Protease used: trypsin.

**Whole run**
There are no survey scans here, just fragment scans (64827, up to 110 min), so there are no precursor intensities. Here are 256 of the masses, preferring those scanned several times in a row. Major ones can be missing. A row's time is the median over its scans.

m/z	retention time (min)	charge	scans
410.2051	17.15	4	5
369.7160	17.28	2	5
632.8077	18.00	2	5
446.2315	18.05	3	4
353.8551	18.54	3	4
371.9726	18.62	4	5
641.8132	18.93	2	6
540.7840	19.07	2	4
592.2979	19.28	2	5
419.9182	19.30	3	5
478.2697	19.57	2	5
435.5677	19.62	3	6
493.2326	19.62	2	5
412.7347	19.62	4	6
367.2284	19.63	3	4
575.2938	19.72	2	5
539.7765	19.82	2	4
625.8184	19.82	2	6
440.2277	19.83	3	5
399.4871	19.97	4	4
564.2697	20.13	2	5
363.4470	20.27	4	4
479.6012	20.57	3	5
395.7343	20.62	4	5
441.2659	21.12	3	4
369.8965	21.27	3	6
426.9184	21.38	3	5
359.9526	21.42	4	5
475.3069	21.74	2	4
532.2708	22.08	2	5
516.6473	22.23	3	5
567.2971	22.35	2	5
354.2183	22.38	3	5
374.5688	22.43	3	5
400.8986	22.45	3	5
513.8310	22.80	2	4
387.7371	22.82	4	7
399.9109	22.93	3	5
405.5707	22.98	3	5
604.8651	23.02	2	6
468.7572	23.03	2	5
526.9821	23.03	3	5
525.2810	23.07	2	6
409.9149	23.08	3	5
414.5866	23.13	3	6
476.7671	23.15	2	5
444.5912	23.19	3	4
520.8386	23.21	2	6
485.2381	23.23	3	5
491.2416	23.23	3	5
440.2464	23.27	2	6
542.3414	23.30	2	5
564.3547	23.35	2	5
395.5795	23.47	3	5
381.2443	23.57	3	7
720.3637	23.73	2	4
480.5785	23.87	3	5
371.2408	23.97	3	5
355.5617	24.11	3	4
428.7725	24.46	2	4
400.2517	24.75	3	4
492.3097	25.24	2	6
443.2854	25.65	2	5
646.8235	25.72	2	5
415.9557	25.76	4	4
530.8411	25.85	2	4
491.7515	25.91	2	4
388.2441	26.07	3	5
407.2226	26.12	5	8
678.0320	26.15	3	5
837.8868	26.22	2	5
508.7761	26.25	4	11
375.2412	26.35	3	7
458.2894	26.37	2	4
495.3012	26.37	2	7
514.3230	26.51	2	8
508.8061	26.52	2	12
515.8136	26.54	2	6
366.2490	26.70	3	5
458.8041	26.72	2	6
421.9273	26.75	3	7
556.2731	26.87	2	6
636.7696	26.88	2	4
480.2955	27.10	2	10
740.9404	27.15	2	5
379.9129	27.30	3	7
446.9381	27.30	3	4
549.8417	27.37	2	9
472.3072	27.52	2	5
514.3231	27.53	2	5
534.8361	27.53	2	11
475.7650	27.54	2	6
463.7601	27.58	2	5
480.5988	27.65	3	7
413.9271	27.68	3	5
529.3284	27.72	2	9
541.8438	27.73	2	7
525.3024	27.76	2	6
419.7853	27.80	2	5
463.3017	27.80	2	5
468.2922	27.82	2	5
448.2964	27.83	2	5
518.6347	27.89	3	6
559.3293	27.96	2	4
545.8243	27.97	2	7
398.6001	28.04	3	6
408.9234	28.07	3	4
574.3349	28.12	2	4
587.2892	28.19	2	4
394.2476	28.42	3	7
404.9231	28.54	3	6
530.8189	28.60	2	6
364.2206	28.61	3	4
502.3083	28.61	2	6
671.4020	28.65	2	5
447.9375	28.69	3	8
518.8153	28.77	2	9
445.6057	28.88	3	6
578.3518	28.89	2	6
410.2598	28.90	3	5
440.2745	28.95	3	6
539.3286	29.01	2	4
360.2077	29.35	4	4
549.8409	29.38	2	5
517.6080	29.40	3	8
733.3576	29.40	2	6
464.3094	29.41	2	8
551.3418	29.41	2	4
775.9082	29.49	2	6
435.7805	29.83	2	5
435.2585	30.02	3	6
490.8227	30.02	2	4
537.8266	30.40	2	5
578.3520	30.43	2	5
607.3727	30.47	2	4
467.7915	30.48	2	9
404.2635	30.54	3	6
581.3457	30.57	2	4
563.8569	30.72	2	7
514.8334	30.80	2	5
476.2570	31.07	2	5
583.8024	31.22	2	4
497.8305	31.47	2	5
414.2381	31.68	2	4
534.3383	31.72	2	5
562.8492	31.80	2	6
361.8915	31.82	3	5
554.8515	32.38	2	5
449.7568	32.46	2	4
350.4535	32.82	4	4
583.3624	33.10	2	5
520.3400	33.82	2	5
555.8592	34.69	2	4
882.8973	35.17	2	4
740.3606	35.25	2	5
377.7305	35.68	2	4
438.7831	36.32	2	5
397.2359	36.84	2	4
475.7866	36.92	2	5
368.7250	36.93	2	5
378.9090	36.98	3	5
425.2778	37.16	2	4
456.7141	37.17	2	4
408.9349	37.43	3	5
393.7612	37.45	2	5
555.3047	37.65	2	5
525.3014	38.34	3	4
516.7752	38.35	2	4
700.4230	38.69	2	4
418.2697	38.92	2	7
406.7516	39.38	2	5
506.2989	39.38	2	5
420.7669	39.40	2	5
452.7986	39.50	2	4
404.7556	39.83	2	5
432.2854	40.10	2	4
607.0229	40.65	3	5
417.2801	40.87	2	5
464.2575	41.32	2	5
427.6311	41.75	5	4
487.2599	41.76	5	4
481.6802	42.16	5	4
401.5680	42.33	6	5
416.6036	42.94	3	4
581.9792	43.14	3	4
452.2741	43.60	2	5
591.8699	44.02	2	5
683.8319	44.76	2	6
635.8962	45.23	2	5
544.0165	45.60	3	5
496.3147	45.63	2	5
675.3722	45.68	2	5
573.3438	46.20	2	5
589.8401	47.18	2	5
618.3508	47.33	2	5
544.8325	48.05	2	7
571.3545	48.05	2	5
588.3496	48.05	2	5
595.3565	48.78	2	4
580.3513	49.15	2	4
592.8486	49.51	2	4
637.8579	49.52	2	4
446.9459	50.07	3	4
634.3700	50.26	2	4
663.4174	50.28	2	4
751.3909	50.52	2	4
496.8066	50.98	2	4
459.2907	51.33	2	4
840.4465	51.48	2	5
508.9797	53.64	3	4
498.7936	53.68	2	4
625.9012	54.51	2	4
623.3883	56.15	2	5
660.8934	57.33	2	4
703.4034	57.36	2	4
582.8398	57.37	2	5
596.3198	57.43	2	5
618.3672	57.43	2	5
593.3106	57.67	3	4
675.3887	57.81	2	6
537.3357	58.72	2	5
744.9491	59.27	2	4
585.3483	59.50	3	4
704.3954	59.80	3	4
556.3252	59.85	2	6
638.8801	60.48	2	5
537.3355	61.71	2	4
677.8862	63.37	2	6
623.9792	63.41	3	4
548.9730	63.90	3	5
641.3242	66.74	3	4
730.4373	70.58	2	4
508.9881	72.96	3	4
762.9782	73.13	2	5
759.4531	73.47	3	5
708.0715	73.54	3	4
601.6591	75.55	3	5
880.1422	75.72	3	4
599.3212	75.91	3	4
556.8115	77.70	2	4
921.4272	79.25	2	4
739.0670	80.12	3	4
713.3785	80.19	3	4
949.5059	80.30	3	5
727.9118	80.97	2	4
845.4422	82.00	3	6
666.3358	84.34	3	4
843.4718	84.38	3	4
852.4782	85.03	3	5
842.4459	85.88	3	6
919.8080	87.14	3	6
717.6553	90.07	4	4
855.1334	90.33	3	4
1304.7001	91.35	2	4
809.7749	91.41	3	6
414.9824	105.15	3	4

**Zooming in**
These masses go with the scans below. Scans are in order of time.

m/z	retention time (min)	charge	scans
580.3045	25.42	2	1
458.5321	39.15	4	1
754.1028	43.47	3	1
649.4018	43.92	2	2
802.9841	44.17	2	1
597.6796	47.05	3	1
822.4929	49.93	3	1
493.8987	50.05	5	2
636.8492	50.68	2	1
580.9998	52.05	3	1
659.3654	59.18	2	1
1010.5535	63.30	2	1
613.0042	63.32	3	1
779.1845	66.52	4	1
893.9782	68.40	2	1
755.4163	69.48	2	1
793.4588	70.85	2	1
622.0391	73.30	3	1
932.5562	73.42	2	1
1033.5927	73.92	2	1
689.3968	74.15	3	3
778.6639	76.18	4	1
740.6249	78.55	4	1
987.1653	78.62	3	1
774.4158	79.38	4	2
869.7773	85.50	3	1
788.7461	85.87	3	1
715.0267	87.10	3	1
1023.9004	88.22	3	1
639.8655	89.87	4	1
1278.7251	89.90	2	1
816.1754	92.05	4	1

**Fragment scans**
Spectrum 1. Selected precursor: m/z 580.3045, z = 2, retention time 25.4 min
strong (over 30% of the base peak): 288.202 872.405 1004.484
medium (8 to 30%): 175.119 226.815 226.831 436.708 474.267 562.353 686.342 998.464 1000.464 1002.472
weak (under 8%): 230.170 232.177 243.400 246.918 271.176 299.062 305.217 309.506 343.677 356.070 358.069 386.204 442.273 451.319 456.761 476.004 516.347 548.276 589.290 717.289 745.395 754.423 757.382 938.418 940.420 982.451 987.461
Assignments:
- y1+ +R, 175.119
- y2+ +L, 288.202
- y4+ +AD, 474.267
- y5+ +D, 589.290
- b1+ +[+304.2071]-H, 442.273
- b3+ +ED, 686.342
- b4+ +A, 757.382
- b5+ +D, 872.405
- b5++, 436.708
- y2-NH3+, 271.176
- y3-NH3+, 386.204
- cleaved tag, 305.217
Match: [+304.2071]-HEDADLR, probability 0.99

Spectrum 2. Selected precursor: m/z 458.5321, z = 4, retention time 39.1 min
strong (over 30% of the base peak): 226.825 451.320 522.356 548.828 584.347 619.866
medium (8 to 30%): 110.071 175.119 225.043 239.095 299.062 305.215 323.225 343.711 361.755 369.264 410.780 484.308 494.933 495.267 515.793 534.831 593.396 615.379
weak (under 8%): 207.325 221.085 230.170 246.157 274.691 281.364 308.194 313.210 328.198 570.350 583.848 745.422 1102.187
Assignments:
- y1+ +K[+304.2071], 451.320
- y2+ +A, 522.356
- y3+ +A, 593.396
- b1++ +[+304.2071]-K[+304.2071], 369.264
- b3++ +TE, 484.308
- b4++ +E, 548.828
- b5++ +A, 584.347
- b6++ +A, 619.866
- b2-H2O++, 410.780
- cleaved tag, 305.215
Match: [+304.2071]-K[+304.2071]TEEAAAAK[+304.2071], probability 0.99

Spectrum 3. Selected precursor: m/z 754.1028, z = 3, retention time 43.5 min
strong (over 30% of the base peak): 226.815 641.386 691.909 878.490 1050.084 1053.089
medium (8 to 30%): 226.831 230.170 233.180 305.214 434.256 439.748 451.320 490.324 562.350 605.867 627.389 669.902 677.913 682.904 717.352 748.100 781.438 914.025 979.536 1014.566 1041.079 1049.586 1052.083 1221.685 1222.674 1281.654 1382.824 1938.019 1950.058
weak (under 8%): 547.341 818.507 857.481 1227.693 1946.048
Assignments:
- y1+ +K[+304.2071], 451.320
- y5+, 781.438
- y6+ +P, 878.490
- y6++, 439.748
- y7+ +T, 979.536
- y11+, 1281.654
- y12++ +K[+304.2071], 857.481
- y13++ +I, 914.025
- b1+ +[+304.2071]-E, 434.256
- b2+ +I, 547.341
- b3++ +K[+304.2071], 490.324
- b5++ +GS, 562.350
- b6++ +S, 605.867
- b7++ +A, 641.386
- b8++ +T, 691.909
- b8-H2O++, 682.904
- p-H2O+++, 748.100
- cleaved tag, 305.214
Match: [+304.2071]-EIK[+304.2071]GSSATPGGSEK[+304.2071], probability 0.99

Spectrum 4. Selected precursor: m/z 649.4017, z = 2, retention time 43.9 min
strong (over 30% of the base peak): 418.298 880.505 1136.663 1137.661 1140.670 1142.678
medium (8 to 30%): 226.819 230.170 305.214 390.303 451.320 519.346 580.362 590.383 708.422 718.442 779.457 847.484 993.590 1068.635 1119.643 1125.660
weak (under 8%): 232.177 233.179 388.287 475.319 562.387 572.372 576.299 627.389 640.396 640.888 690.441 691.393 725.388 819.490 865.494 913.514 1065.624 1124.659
Assignments:
- y1+ +K[+304.2071], 451.320
- y2+ +E, 580.362
- y4+ +AG, 708.422
- y5+ +A, 779.457
- y6+ +T, 880.505
- b1+ +[+304.2071]-L, 418.298
- b2+ +T, 519.346
- b3+ +A, 590.383
- b5+ +AG, 718.442
- b6+ +E, 847.484
- y4-NH3+, 691.393
- b3-H2O+, 572.372
- a1+, 390.303
- a3+, 562.387
- a6+, 819.490
- p-H2O++, 640.396
- p-NH3++, 640.888
- cleaved tag, 305.214
Match: [+304.2071]-LTAAGEK[+304.2071], probability 0.98

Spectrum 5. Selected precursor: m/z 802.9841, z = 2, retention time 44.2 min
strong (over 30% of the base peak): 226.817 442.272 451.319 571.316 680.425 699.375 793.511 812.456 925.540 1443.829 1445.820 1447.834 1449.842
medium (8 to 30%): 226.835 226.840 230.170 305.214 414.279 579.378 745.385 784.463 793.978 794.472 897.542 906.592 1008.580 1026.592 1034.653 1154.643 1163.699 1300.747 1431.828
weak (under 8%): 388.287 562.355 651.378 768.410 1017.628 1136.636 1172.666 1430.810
Assignments:
- y1+ +K[+304.2071], 451.319
- y2+ +Q, 579.378
- y3+ +T, 680.425
- y4+ +I, 793.511
- y5+ +L, 906.592
- y6+ +Q, 1034.653
- y7+ +E, 1163.699
- b1+ +[+304.2071]-H, 442.272
- b2+ +E, 571.316
- b3+ +Q, 699.375
- b4+ +L, 812.456
- b5+ +I, 925.540
- b6+ +T, 1026.592
- b7+ +Q, 1154.643
- y2-NH3+, 562.355
- y6-NH3+, 1017.628
- b6-H2O+, 1008.580
- b7-H2O+, 1136.636
- a1+, 414.279
- a4+, 784.463
- a5+, 897.542
- p-H2O++, 793.978
- p-NH3++, 794.472
- cleaved tag, 305.214
Match: [+304.2071]-HEQLITQK[+304.2071], probability 0.99

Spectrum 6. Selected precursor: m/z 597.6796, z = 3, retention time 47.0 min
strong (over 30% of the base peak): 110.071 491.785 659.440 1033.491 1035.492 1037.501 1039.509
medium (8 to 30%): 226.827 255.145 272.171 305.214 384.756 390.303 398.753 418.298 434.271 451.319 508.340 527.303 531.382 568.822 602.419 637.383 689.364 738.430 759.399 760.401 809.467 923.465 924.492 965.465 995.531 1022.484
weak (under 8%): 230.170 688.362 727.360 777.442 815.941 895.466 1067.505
Assignments:
- y1+ +K[+304.2071], 451.319
- y2+ +G, 508.340
- y3+ +E, 637.383
- y4+ +T, 738.430
- y5+ +A, 809.467
- y6+ +D, 924.492
- y7+ +A, 995.531
- b1+ +[+304.2071]-I, 418.298
- b2+ +I, 531.382
- b3+ +A, 602.419
- b4+ +G, 659.440
- b5++ +H, 398.753
- b6++ +A, 434.271
- b7++ +D, 491.785
- b8++ +A, 527.303
- b9-H2O++, 568.822
- a1+, 390.303
- H immonium, 110.071
- cleaved tag, 305.214
Match: [+304.2071]-IIAGHADATEGK[+304.2071], probability 0.99

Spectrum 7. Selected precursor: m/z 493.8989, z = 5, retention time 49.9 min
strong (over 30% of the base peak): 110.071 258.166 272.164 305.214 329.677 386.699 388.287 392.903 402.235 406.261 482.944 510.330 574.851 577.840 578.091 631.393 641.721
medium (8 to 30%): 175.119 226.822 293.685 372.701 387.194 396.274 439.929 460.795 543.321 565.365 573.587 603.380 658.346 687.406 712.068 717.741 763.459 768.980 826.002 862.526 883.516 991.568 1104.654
Assignments:
- y1+ +R, 175.119
- y4++ +AIK[+304.2071], 396.274
- y5++ +E, 460.795
- y6++ +V, 510.330
- y7++ +Q[+0.9840], 574.851
- y8++ +L, 631.393
- y9+++ +K[+304.2071], 565.365
- y10+++ +N, 603.380
- y11+++ +D, 641.721
- y12+++ +H, 687.406
- b1+ +[+304.2071]-T, 406.261
- b2+ +H, 543.321
- b2++, 272.164
- b3+ +D, 658.346
- b3++, 329.677
- b4++ +N, 386.699
- b5+++ +K[+304.2071], 402.235
- b6+++ +L, 439.929
- b7+++ +Q[+0.9840], 482.944
- H immonium, 110.071
- cleaved tag, 305.214
Match: [+304.2071]-THDNK[+304.2071]LQ[+0.9840]VEAIK[+304.2071]R, probability 0.85; else [+304.2071]-THDN[+0.9840]K[+304.2071]LQVEAIK[+304.2071]R, probability 0.10

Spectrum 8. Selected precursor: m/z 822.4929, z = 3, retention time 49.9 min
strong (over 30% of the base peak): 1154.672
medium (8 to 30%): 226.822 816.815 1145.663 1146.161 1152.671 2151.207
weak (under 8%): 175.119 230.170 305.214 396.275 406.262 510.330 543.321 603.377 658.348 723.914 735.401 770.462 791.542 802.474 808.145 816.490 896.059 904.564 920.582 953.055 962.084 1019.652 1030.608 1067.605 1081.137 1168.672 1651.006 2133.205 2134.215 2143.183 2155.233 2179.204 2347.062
The same neutral mass as scan 7, at another charge and at about the same time. The peaks in common include scan 7's b1+, b2+, b3+, y1+, y4++, y6++ and y10+++.
Assignments:
- y1+ +R, 175.119
- y4+ +AIK[+304.2071], 791.542
- y4++, 396.275
- y5+ +E, 920.582
- y6+ +V, 1019.652
- y6++, 510.330
- y10++, 904.564
- y10+++, 603.377
- y11++ +D, 962.084
- y12++ +H, 1030.608
- b1+ +[+304.2071]-T, 406.262
- b2+ +H, 543.321
- b3+ +D, 658.348
- b7++, 723.914
- y10-NH3++, 896.059
- p-H2O+++, 816.490
- p-NH3+++, 816.815
- cleaved tag, 305.214
Match: [+304.2071]-THDNK[+304.2071]LQ[+0.9840]VEAIK[+304.2071]R, probability 0.65; else [+304.2071]-THDN[+0.9840]K[+304.2071]LQVEAIK[+304.2071]R, probability 0.35

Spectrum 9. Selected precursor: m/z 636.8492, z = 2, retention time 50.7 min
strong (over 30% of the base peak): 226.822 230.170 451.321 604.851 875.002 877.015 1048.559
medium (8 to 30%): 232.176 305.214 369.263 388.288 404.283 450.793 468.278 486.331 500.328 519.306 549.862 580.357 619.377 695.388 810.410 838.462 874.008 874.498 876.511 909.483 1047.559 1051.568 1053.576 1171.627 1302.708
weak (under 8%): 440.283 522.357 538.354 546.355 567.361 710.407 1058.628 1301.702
Assignments:
- b1+ +[+304.2071]-V, 404.283
- b3+ +AA, 546.355
- b5+ +YE, 838.462
- p-CH4SO++, 604.851
- cleaved tag, 305.214
Match: [+304.2071]-VAAYEIM[+15.9949]R, probability 0.90

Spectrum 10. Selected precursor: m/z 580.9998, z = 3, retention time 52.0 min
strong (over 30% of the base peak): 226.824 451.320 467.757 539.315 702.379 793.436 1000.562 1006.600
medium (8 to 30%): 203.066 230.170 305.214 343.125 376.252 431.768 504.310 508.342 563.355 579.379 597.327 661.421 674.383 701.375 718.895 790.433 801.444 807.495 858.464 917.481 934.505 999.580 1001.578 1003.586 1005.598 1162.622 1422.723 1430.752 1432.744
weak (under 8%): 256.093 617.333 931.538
Assignments:
- y1+ +K[+304.2071], 451.320
- y2+ +G, 508.342
- y3+ +A, 579.379
- y5+ +VE, 807.495
- b5+, 934.505
- b5++, 467.757
- b7+ +VE, 1162.622
- b8++ +A, 617.333
- b5-NH3+, 917.481
- cleaved tag, 305.214
Match: [+304.2071]-RWTADVEAGK[+304.2071], probability 0.90

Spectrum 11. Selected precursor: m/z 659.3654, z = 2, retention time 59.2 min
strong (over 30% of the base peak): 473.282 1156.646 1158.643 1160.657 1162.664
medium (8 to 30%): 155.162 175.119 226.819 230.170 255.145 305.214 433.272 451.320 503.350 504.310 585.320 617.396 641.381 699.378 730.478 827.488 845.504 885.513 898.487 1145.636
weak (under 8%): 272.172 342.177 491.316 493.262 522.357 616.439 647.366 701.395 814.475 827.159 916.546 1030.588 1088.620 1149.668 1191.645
Assignments:
- y1+ +R, 175.119
- y2+ +P, 272.172
- y7+, 898.487
- b3+ +[+304.2071]-DNL, 647.366
- y2-NH3+, 255.145
- cleaved tag, 305.214
Match: [+304.2071]-DNLWVNPR, probability 0.90
Probable co-eluting peptide: [+304.2071]-QALIDANLR [z=2] - y4+ 473.282, b2+ 504.310, b3+ 617.396, y6+ 701.395, b4+ 730.478, y7+ 814.475, b5+ 845.504, y8+ 885.513, b6+ 916.546, b7+ 1030.588

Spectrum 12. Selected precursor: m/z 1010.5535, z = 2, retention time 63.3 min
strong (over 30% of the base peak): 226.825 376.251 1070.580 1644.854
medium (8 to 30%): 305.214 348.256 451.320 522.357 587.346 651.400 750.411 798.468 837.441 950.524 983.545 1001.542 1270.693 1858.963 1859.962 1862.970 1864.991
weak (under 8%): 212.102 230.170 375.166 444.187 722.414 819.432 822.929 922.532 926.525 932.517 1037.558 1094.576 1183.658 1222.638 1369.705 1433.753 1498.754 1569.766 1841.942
Assignments:
- y1+ +K[+304.2071], 451.320
- y2+ +A, 522.357
- y3+ +E, 651.400
- y4+ +F, 798.468
- y5+ +Q, 926.525
- y6+ +G, 983.545
- y7+ +S, 1070.580
- y8+ +I, 1183.658
- y9+ +S, 1270.693
- y10+ +Y, 1433.753
- y12+ +PN, 1644.854
- y12++, 822.929
- b1+ +[+304.2071]-A, 376.251
- b3+ +PN, 587.346
- b4+ +Y, 750.411
- b5+ +S, 837.441
- b6+ +I, 950.524
- b7+ +S, 1037.558
- b8+ +G, 1094.576
- b9+ +Q, 1222.638
- b10+ +F, 1369.705
- b11+ +E, 1498.754
- b5-H2O+, 819.432
- b6-H2O+, 932.517
- a1+, 348.256
- a4+, 722.414
- a6+, 922.532
- p-H2O++, 1001.542
- int PN, 212.102
- int PNY, 375.166
- cleaved tag, 305.214
Match: [+304.2071]-APNYSISGQFEAK[+304.2071], probability 0.99

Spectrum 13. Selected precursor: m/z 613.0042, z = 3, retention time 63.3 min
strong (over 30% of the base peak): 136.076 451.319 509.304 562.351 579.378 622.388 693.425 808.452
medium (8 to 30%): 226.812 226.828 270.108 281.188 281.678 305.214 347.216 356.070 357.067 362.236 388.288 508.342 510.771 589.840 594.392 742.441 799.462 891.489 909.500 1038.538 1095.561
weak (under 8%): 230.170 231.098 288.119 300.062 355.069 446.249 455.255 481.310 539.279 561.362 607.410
Assignments:
- y1+ +K[+304.2071], 451.319
- y2+ +Q, 579.378
- y3+ +Y, 742.441
- y4+ +G, 799.462
- b1+ +[+304.2071]-G, 362.236
- b2+ +F, 509.304
- b3+ +I, 622.388
- b4+ +A, 693.425
- b5+ +D, 808.452
- b6+ +T, 909.500
- b7+ +E, 1038.538
- b8+ +G, 1095.561
- y2-NH3+, 562.351
- y2-NH3++, 281.678
- b6-H2O+, 891.489
- a2+, 481.310
- a3+, 594.392
- int TE, 231.098
- int ADT-H2O, 270.108
- int ADT, 288.119
- Y immonium, 136.076
- cleaved tag, 305.214
Match: [+304.2071]-GFIADTEGYQK[+304.2071], probability 0.99

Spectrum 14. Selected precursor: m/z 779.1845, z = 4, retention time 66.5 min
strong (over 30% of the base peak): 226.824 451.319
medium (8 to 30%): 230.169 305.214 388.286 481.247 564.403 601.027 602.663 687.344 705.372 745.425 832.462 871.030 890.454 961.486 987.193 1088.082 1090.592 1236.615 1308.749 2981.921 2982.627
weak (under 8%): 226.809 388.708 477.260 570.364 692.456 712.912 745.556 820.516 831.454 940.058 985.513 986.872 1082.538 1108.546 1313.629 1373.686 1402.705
Assignments:
- y1+ +K[+304.2071], 451.319
- y2+ +L, 564.403
- y3+ +Q, 692.456
- y4+ +Q, 820.516
- y8+, 1308.749
- y9++ +K[+304.2071], 871.030
- b2+ +[+304.2071]-GD, 477.260
- b4+ +ID, 705.372
- b6+ +AN, 890.454
- b7+ +A, 961.486
- b8+ +F, 1108.546
- b9+ +Q, 1236.615
- b10+ +H, 1373.686
- b10++, 687.344
- b11+++ +K[+304.2071], 602.663
- cleaved tag, 305.214
Match: [+304.2071]-GDIDANAFQHK[+304.2071]PYLDQQLK[+304.2071], probability 0.60; else [+304.2071]-GDIDANAFQHK[+304.2071]PYLDQQIK[+304.2071], probability 0.35

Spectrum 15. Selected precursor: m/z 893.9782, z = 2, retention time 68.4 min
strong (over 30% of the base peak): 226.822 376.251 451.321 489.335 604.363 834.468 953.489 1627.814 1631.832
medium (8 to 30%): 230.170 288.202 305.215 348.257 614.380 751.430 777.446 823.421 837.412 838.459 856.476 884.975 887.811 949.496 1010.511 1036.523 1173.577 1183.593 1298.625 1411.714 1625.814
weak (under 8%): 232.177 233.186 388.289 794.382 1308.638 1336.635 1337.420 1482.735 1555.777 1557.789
Assignments:
- y1+ +K[+304.2071], 451.321
- y2+ +Y, 614.380
- y3+ +Y, 777.446
- y4+ +G, 834.468
- y5+ +D, 949.496
- y6+ +S, 1036.523
- y7+ +F, 1183.593
- y8+ +D, 1298.625
- y9+ +I, 1411.714
- b1+ +[+304.2071]-A, 376.251
- b2+ +I, 489.335
- b3+ +D, 604.363
- b4+ +F, 751.430
- b5+ +S, 838.459
- b6+ +D, 953.489
- b7+ +G, 1010.511
- b8+ +Y, 1173.577
- b9+ +Y, 1336.635
- a1+, 348.257
- a9+, 1308.638
- p-H2O++, 884.975
- cleaved tag, 305.215
Match: [+304.2071]-AIDFSDGYYK[+304.2071], probability 0.99

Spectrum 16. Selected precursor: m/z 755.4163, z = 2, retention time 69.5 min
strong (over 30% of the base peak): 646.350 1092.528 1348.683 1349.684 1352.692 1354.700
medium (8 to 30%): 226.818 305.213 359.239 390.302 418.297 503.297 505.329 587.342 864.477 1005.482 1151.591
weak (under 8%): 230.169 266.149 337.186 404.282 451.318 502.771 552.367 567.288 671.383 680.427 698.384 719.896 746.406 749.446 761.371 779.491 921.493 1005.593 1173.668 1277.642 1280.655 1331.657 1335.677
Assignments:
- y3+ +LAR, 359.239
- y6+ +GTE, 646.350
- y7+ +D, 761.371
- y10+ +SPF, 1092.528
- b1+ +[+304.2071]-I, 418.297
- b2+ +S, 505.329
- b4+ +PF, 749.446
- b5+ +D, 864.477
- b6+ +G, 921.493
- b8+ +TE, 1151.591
- a1+, 390.302
- p-H2O++, 746.406
- cleaved tag, 305.213
Match: [+304.2071]-ISPFDGTELAR, probability 0.99

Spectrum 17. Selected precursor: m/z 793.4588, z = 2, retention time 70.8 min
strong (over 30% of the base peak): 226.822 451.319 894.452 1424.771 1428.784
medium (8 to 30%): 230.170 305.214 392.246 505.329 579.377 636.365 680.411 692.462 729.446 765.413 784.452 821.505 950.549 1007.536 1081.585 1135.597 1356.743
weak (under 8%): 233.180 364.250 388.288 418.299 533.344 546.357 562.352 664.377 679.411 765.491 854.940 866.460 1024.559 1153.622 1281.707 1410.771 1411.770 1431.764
Assignments:
- y1+ +K[+304.2071], 451.319
- y2+ +Q, 579.377
- y3+ +L, 692.462
- y4+ +E, 821.505
- y5+ +E, 950.549
- y6+ +M, 1081.585
- b1+ +[+304.2071]-S, 392.246
- b2+ +L, 505.329
- b3+ +M, 636.365
- b4+ +E, 765.413
- b5+ +E, 894.452
- b6+ +L, 1007.536
- b7+ +Q, 1135.597
- y2-NH3+, 562.352
- a1+, 364.250
- a5+, 866.460
- p-H2O++, 784.452
- cleaved tag, 305.214
Match: [+304.2071]-SLMEELQK[+304.2071], probability 0.99

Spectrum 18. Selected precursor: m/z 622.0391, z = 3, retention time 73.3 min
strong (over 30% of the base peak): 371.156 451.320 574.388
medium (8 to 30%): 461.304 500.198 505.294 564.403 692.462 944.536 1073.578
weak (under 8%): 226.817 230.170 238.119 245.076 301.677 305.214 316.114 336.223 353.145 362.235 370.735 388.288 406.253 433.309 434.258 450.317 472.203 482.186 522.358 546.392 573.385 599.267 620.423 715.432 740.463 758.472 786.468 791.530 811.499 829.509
Assignments:
- y1+ +K[+304.2071], 451.320
- y2+ +L, 564.403
- y4+ +AG, 692.462
- y5+ +V, 791.530
- b1+ +[+304.2071]-G, 362.235
- b2+ +V, 461.304
- b3+ +I, 574.388
- b5+ +PS, 758.472
- b6+ +A, 829.509
- b7+ +D, 944.536
- b8+ +E, 1073.578
- b5-H2O+, 740.463
- b6-H2O+, 811.499
- a2+, 433.309
- a3+, 546.392
- int DE, 245.076
- int ADE, 316.114
- int PSAD, 371.156
- int PSADE, 500.198
- int PSADEV, 599.267
- cleaved tag, 305.214
Match: [+304.2071]-GVIPSADEVAGLK[+304.2071], probability 0.99

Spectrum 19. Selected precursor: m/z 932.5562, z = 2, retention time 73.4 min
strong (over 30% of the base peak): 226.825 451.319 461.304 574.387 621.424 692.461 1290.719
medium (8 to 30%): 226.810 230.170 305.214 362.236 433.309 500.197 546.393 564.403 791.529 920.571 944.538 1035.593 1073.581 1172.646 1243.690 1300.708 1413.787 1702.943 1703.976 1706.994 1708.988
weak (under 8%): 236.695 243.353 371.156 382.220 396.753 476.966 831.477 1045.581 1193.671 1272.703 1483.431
Same neutral mass as scan 18, in a different charge state and at about the same time. Shared peaks include that scan's b2+, b3+, b7+, b8+, y1+, y2+, y4+ and y5+.
Assignments:
- y1+ +K[+304.2071], 451.319
- y2+ +L, 564.403
- y3+ +G, 621.424
- y4+ +A, 692.461
- y5+ +V, 791.529
- y6+ +E, 920.571
- y7+ +D, 1035.593
- y9+ +SA, 1193.671
- y10+ +P, 1290.719
- b1+ +[+304.2071]-G, 362.236
- b2+ +V, 461.304
- b3+ +I, 574.387
- b7+, 944.538
- b8+ +E, 1073.581
- b9+ +V, 1172.646
- b10+ +A, 1243.690
- b11+ +G, 1300.708
- b12+ +L, 1413.787
- y10-H2O+, 1272.703
- a2+, 433.309
- a3+, 546.393
- a8+, 1045.581
- int PSAD, 371.156
- int PSADE, 500.197
- cleaved tag, 305.214
Match: [+304.2071]-GVIPSADEVAGLK[+304.2071], probability 0.99

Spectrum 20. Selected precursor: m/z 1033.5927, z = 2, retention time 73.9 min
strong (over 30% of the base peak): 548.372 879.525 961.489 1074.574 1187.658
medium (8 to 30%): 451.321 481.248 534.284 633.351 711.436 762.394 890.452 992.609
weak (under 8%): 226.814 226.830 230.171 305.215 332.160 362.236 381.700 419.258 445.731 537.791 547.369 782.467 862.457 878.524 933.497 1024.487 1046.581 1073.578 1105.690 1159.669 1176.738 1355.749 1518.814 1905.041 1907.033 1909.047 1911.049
Assignments:
- y1+ +K[+304.2071], 451.321
- y2+ +P, 548.372
- y3+ +Y, 711.436
- y4+ +A, 782.467
- y5+ +P, 879.525
- y6+ +L, 992.609
- y7+ +L, 1105.690
- y8+ +A, 1176.738
- b1+ +[+304.2071]-G, 362.236
- b2+ +G, 419.258
- b3+ +D, 534.284
- b4+ +V, 633.351
- b5+ +E, 762.394
- b6+ +Q, 890.452
- b7+ +A, 961.489
- b8+ +L, 1074.574
- b9+ +L, 1187.658
- b11+ +PA, 1355.749
- b12+ +Y, 1518.814
- a6+, 862.457
- a7+, 933.497
- a8+, 1046.581
- a9+, 1159.669
- int PAY, 332.160
- cleaved tag, 305.215
Match: [+304.2071]-GGDVEQALLPAYPK[+304.2071], probability 0.99

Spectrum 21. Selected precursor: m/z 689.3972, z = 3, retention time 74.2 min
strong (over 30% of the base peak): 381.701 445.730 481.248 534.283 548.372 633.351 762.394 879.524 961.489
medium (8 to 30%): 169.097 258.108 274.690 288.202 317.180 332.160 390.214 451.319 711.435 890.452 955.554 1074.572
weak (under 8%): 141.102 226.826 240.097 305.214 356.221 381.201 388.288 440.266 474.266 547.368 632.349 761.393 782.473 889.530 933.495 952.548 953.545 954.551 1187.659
The same neutral mass as scan 20, in a different charge state and at about the same time. The peaks in common include that scan's b7+, b8+, b9+, y1+, y2+, y3+, y4+ and y5+.
Assignments:
- y1+ +K[+304.2071], 451.319
- y2+ +P, 548.372
- y2++, 274.690
- y3+ +Y, 711.435
- y3++, 356.221
- y4+ +A, 782.473
- y5+ +P, 879.524
- y5++, 440.266
- b3+ +[+304.2071]-GGD, 534.283
- b4+ +V, 633.351
- b5+ +E, 762.394
- b6+ +Q, 890.452
- b7+ +A, 961.489
- b8+ +L, 1074.572
- b9+ +L, 1187.659
- a7+, 933.495
- int PA-CO, 141.102
- int PA, 169.097
- int EQ-H2O, 240.097
- int EQ, 258.108
- int PAY, 332.160
- cleaved tag, 305.214
Match: [+304.2071]-GGDVEQALLPAYPK[+304.2071], probability 0.99

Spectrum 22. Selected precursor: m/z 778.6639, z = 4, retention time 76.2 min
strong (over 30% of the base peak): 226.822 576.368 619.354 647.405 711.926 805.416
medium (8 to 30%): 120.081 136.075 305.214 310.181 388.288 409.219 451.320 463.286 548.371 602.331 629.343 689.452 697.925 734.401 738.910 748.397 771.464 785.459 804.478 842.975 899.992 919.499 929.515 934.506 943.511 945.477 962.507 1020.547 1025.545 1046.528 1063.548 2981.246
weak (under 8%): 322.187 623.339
Assignments:
- y2+ +FR, 322.187
- y3+ +S, 409.219
- y5+ +PL, 619.354
- y5++, 310.181
- y6+ +E, 748.397
- y7+ +G, 805.416
- b2+ +[+304.2071]-GT, 463.286
- b3+ +L, 576.368
- b4+ +I, 689.452
- b5+ +D, 804.478
- b7++ +GK[+304.2071], 647.405
- b8++ +E, 711.926
- b9++ +F, 785.459
- b10++ +D, 842.975
- b11++ +N, 899.992
- b12++ +S, 943.511
- y5-NH3+, 602.331
- b12-H2O++, 934.506
- a3+, 548.371
- int DGK[+304.2071]E, 734.401
- F immonium, 120.081
- Y immonium, 136.075
- cleaved tag, 305.214
Match: [+304.2071]-GTLIDGK[+304.2071]EFDNSYTRGEPLSFR isolated at M+1, probability 0.99

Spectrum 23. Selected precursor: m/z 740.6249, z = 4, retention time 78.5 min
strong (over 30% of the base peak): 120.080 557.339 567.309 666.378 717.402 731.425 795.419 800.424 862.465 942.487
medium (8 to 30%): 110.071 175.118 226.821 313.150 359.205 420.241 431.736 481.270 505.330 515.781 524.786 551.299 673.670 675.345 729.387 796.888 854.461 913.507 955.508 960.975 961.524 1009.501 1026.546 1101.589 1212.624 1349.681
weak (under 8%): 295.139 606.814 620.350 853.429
Assignments:
- y1+ +R, 175.118
- y5+, 620.350
- y6+ +P, 717.402
- y6++, 359.205
- y7+ +H, 854.461
- y8+ +T, 955.508
- y9+ +A, 1026.546
- y10+ +W, 1212.624
- y10++, 606.814
- y11+ +H, 1349.681
- y11++, 675.345
- y13++ +NE, 796.888
- y14++ +I, 853.429
- y16++ +SQ, 960.975
- y17++ +P, 1009.501
- b1+ +[+304.2071]-D, 420.241
- b2+ +F, 567.309
- b3+ +V, 666.378
- b4+ +E, 795.419
- b5+ +F, 942.487
- int PSQ-H2O, 295.139
- int PSQ, 313.150
- H immonium, 110.071
- F immonium, 120.080
Match: [+304.2071]-DFVEFPSQINEHWATHPQVFAR, probability 0.99
Probable co-eluting peptide: [+304.2071]-LSPEMVSASTLAGDPITAR [z=3] - b2+ 505.330, y5+ 557.339, y7+ 729.387, b4+ 731.425, y8+ 800.424, b5+ 862.465, y9+ 913.507, y11+ 1101.589

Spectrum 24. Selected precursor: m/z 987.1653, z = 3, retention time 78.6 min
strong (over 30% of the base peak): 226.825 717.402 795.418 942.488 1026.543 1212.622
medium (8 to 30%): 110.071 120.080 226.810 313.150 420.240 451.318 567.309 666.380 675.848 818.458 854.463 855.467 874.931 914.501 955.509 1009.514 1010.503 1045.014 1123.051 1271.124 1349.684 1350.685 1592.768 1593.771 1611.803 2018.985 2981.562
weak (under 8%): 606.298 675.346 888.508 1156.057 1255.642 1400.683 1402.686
The same neutral mass as scan 23, in a different charge state and at about the same time. Recurring here: that scan's b5+, y6+, y7+, y8+, y9+, y10+, y11+ and y11++.
Assignments:
- y6+, 717.402
- y7+ +H, 854.463
- y8+ +T, 955.509
- y9+ +A, 1026.543
- y10+ +W, 1212.622
- y11+ +H, 1349.684
- y11++, 675.346
- y13+ +NE, 1592.768
- b1+ +[+304.2071]-D, 420.240
- b2+ +F, 567.309
- b3+ +V, 666.380
- b4+ +E, 795.418
- b5+ +F, 942.488
- b9-NH3+, 1350.685
- b11-NH3+, 1593.771
- int PSQ, 313.150
- H immonium, 110.071
- F immonium, 120.080
- y7+ isotope, 855.467
Match: [+304.2071]-DFVEFPSQINEHWATHPQVFAR, probability 0.99

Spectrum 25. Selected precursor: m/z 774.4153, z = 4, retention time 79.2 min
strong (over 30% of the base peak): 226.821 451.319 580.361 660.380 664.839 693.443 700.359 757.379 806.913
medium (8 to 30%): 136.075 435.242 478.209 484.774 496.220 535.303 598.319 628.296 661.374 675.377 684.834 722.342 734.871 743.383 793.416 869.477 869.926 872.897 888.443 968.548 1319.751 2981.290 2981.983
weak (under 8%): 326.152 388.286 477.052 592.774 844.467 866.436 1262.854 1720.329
Assignments:
- y1+ +K[+304.2071], 451.319
- y2+ +E, 580.361
- y3+ +L, 693.443
- y9+, 1319.751
- y9++, 660.380
- b5+, 869.477
- b5++, 435.242
- b6+ +V, 968.548
- b6++, 484.774
- b7++ +T, 535.303
- b10++ +GSD, 664.839
- b11++ +A, 700.359
- b12++ +N, 757.379
- b13++ +V, 806.913
- b14++ +Y, 888.443
- b9-H2O++, 598.319
- int PPM, 326.152
- Y immonium, 136.075
Match: [+304.2071]-QLGHEVTGSDANVYPPMSTLLEK[+304.2071], probability 0.99

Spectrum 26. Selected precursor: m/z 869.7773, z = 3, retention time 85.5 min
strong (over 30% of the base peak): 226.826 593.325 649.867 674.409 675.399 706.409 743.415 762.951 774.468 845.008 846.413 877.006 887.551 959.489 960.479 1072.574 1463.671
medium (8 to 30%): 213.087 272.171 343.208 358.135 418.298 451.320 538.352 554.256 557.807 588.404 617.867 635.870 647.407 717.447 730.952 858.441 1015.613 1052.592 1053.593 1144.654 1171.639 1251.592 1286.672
Assignments:
- y2+ +PR, 272.171
- y3+ +A, 343.208
- y8+, 960.479
- y11+ +SGF, 1251.592
- y13+ +PD, 1463.671
- b1+ +[+304.2071]-I, 418.298
- b4+ +AGE, 675.399
- b5+ +V, 774.468
- b6+ +I, 887.551
- b7+ +Q, 1015.613
- b8+ +E, 1144.654
- a4+, 647.407
Match: [+304.2071]-IAGEVIQEPDSGFNPFQMAPR, probability 0.99

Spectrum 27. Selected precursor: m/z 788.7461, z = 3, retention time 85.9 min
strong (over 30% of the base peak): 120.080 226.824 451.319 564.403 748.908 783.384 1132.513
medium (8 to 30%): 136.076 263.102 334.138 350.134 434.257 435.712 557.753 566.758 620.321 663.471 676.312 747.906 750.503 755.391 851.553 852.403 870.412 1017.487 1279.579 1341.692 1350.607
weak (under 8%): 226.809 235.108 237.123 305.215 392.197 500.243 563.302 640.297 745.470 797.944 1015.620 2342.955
Assignments:
- y1+ +K[+304.2071], 451.319
- y2+ +L, 564.403
- y3+ +V, 663.471
- y4+ +S, 750.503
- y5+ +T, 851.553
- y10++, 747.906
- b1+ +[+304.2071]-E, 434.257
- b2+ +E, 563.302
- b3+ +G, 620.321
- b4+ +Y, 783.384
- b5+ +S, 870.412
- b6+ +F, 1017.487
- b7+ +D, 1132.513
- b8+ +F, 1279.579
- b9+ +A, 1350.607
- b5-H2O+, 852.403
- a4+, 755.391
- int SF, 235.108
- int FD, 263.102
- int DFA, 334.138
- int EGY, 350.134
- F immonium, 120.080
- Y immonium, 136.076
- cleaved tag, 305.215
Match: [+304.2071]-EEGYSFDFAYTSVLK[+304.2071], probability 0.99

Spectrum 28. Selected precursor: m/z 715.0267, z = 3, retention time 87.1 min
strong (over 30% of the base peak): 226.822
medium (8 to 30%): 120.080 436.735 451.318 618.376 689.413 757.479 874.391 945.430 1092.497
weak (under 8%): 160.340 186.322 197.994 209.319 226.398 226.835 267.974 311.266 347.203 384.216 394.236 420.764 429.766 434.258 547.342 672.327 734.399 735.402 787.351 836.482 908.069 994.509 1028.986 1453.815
Assignments:
- y3+ +ATR, 347.203
- y6+ +LD[-18.0106]D, 672.327
- y7+ +D, 787.351
- y8+ +S, 874.391
- y9+ +A, 945.430
- y10+ +F, 1092.497
- b1+ +[+304.2071]-E, 434.258
- b2+ +L, 547.342
- b3+ +A, 618.376
- b4+ +A, 689.413
- b5+ +F, 836.482
- F immonium, 120.080
Match: [+304.2071]-ELAAFSQFASDLD[-18.0106]DATR, probability 0.40; else [+304.2071]-ELAAFSQFASDLDD[-18.0106]ATR, probability 0.40; else something unlisted, probability 0.20

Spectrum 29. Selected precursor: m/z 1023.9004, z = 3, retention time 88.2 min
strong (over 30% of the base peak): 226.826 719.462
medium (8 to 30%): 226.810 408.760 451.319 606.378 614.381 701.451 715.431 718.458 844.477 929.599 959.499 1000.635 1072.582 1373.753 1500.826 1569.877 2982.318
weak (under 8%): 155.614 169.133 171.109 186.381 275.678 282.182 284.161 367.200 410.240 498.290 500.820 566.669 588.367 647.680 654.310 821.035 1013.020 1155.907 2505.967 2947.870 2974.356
Assignments:
- y1+ +K[+304.2071], 451.319
- y2+ +Y, 614.381
- y3+ +T, 715.431
- y4+ +E, 844.477
- y5+ +D, 959.499
- y6+ +L, 1072.582
- y9+ +STI, 1373.753
- y11+ +PV, 1569.877
- b3+ +[+304.2071]-SLT, 606.378
- b4+ +I, 719.462
- b6+ +PI, 929.599
- b7+ +A, 1000.635
- b12+, 1500.826
- b3-H2O+, 588.367
- b4-H2O+, 701.451
- int PIA, 282.182
- int PVS, 284.161
- int PIAQ, 410.240
- int PVSTI, 498.290
- int PIAQED, 654.310
Match: [+304.2071]-SLTIPIAQEDGAPVSTILDETYK[+304.2071], probability 0.99

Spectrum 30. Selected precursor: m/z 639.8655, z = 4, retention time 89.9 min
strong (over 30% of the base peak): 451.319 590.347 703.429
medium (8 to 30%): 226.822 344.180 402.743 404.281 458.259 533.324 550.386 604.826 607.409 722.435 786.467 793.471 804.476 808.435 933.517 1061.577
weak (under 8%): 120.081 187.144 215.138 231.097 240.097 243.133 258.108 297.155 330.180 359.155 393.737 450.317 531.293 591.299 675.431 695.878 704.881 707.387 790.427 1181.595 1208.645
Assignments:
- y1+ +K[+304.2071], 451.319
- y2+ +V, 550.386
- y3+ +G, 607.409
- y4+ +D, 722.435
- y5+ +A, 793.471
- b1+ +[+304.2071]-V, 404.281
- b2+ +E, 533.324
- b3+ +G, 590.347
- b4+ +I, 703.429
- b5+ +T, 804.476
- b6+ +E, 933.517
- b7+ +Q, 1061.577
- b8+ +F, 1208.645
- b5-H2O+, 786.467
- a4+, 675.431
- int IT-CO, 187.144
- int IT, 215.138
- int TE, 231.097
- int EQ-H2O, 240.097
- int LE, 243.133
- int EQ, 258.108
- int ITE, 344.180
- int TEQ, 359.155
- F immonium, 120.081
Match: [+304.2071]-VEGITEQFVTLEIADGVK[+304.2071], probability 0.99

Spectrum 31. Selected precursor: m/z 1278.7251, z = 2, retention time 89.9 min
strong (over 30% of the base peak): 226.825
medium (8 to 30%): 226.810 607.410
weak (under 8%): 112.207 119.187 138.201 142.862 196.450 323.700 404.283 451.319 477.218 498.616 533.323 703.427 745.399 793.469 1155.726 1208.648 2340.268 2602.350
Same neutral mass as scan 30, in a different charge state and at about the same time. The peaks in common include that scan's b1+, b2+, b4+, b8+, y1+, y3+ and y5+.
Assignments:
- y1+ +K[+304.2071], 451.319
- y3+ +GV, 607.410
- y5+ +AD, 793.469
- b1+ +[+304.2071]-V, 404.283
- b2+ +E, 533.323
- b4+ +GI, 703.427
- b8+, 1208.648
Match: [+304.2071]-VEGITEQFVTLEIADGVK[+304.2071], probability 0.90

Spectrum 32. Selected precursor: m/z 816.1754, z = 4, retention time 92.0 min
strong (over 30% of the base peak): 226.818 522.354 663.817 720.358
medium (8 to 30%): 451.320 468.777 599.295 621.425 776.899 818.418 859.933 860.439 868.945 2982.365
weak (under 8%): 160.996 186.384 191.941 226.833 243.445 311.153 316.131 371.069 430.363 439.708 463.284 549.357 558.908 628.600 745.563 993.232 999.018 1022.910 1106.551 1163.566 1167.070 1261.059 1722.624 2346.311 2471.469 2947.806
Assignments:
- y1+ +K[+304.2071], 451.320
- y2+ +A, 522.354
- y3+ +V, 621.425
- y6++ +PAM[+15.9949], 468.777
- b2+ +[+304.2071]-SA, 463.284
- b8++, 599.295
- b9++ +E, 663.817
- b10++ +L, 720.358
- b11++ +L, 776.899
- b15++, 999.018
- b18++ +VDD, 1163.566
- b12-H2O++, 818.418
- b13-H2O++, 868.945
- int PAM[+15.9949], 316.131
Match: [+304.2071]-SAAYDFTHELLTTLEVDDPAM[+15.9949]VAK[+304.2071], probability 0.90

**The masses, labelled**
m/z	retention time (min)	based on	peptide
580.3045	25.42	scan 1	[+304.2071]-HEDADLR
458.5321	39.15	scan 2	[+304.2071]-K[+304.2071]TEEAAAAK[+304.2071]
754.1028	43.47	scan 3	[+304.2071]-EIK[+304.2071]GSSATPGGSEK[+304.2071]
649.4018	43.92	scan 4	[+304.2071]-LTAAGEK[+304.2071]
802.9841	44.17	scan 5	[+304.2071]-HEQLITQK[+304.2071]
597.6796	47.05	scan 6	[+304.2071]-IIAGHADATEGK[+304.2071]
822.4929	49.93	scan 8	[+304.2071]-THDNK[+304.2071]LQ[+0.9840]VEAIK[+304.2071]R (site uncertain)
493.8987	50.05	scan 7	[+304.2071]-THDNK[+304.2071]LQ[+0.9840]VEAIK[+304.2071]R (site uncertain)
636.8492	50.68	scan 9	[+304.2071]-VAAYEIM[+15.9949]R
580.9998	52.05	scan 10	[+304.2071]-RWTADVEAGK[+304.2071]
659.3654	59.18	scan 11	[+304.2071]-DNLWVNPR
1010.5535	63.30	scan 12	[+304.2071]-APNYSISGQFEAK[+304.2071]
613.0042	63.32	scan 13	[+304.2071]-GFIADTEGYQK[+304.2071]
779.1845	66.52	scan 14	[+304.2071]-GDIDANAFQHK[+304.2071]PYLDQQLK[+304.2071] (I or L uncertain)
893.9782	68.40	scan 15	[+304.2071]-AIDFSDGYYK[+304.2071]
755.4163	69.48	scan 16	[+304.2071]-ISPFDGTELAR
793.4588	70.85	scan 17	[+304.2071]-SLMEELQK[+304.2071]
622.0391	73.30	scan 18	[+304.2071]-GVIPSADEVAGLK[+304.2071]
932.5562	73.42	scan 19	[+304.2071]-GVIPSADEVAGLK[+304.2071]
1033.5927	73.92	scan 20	[+304.2071]-GGDVEQALLPAYPK[+304.2071]
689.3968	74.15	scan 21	[+304.2071]-GGDVEQALLPAYPK[+304.2071]
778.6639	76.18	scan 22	[+304.2071]-GTLIDGK[+304.2071]EFDNSYTRGEPLSFR isolated at M+1
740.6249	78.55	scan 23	[+304.2071]-DFVEFPSQINEHWATHPQVFAR
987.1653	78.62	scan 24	[+304.2071]-DFVEFPSQINEHWATHPQVFAR
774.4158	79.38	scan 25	[+304.2071]-QLGHEVTGSDANVYPPMSTLLEK[+304.2071]
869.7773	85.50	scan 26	[+304.2071]-IAGEVIQEPDSGFNPFQMAPR
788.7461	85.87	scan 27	[+304.2071]-EEGYSFDFAYTSVLK[+304.2071]
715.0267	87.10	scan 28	[+304.2071]-ELAAFSQFASDLD[-18.0106]DATR (site uncertain)
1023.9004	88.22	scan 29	[+304.2071]-SLTIPIAQEDGAPVSTILDETYK[+304.2071]
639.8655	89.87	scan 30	[+304.2071]-VEGITEQFVTLEIADGVK[+304.2071]
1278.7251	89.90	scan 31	[+304.2071]-VEGITEQFVTLEIADGVK[+304.2071]
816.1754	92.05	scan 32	[+304.2071]-SAAYDFTHELLTTLEVDDPAM[+15.9949]VAK[+304.2071]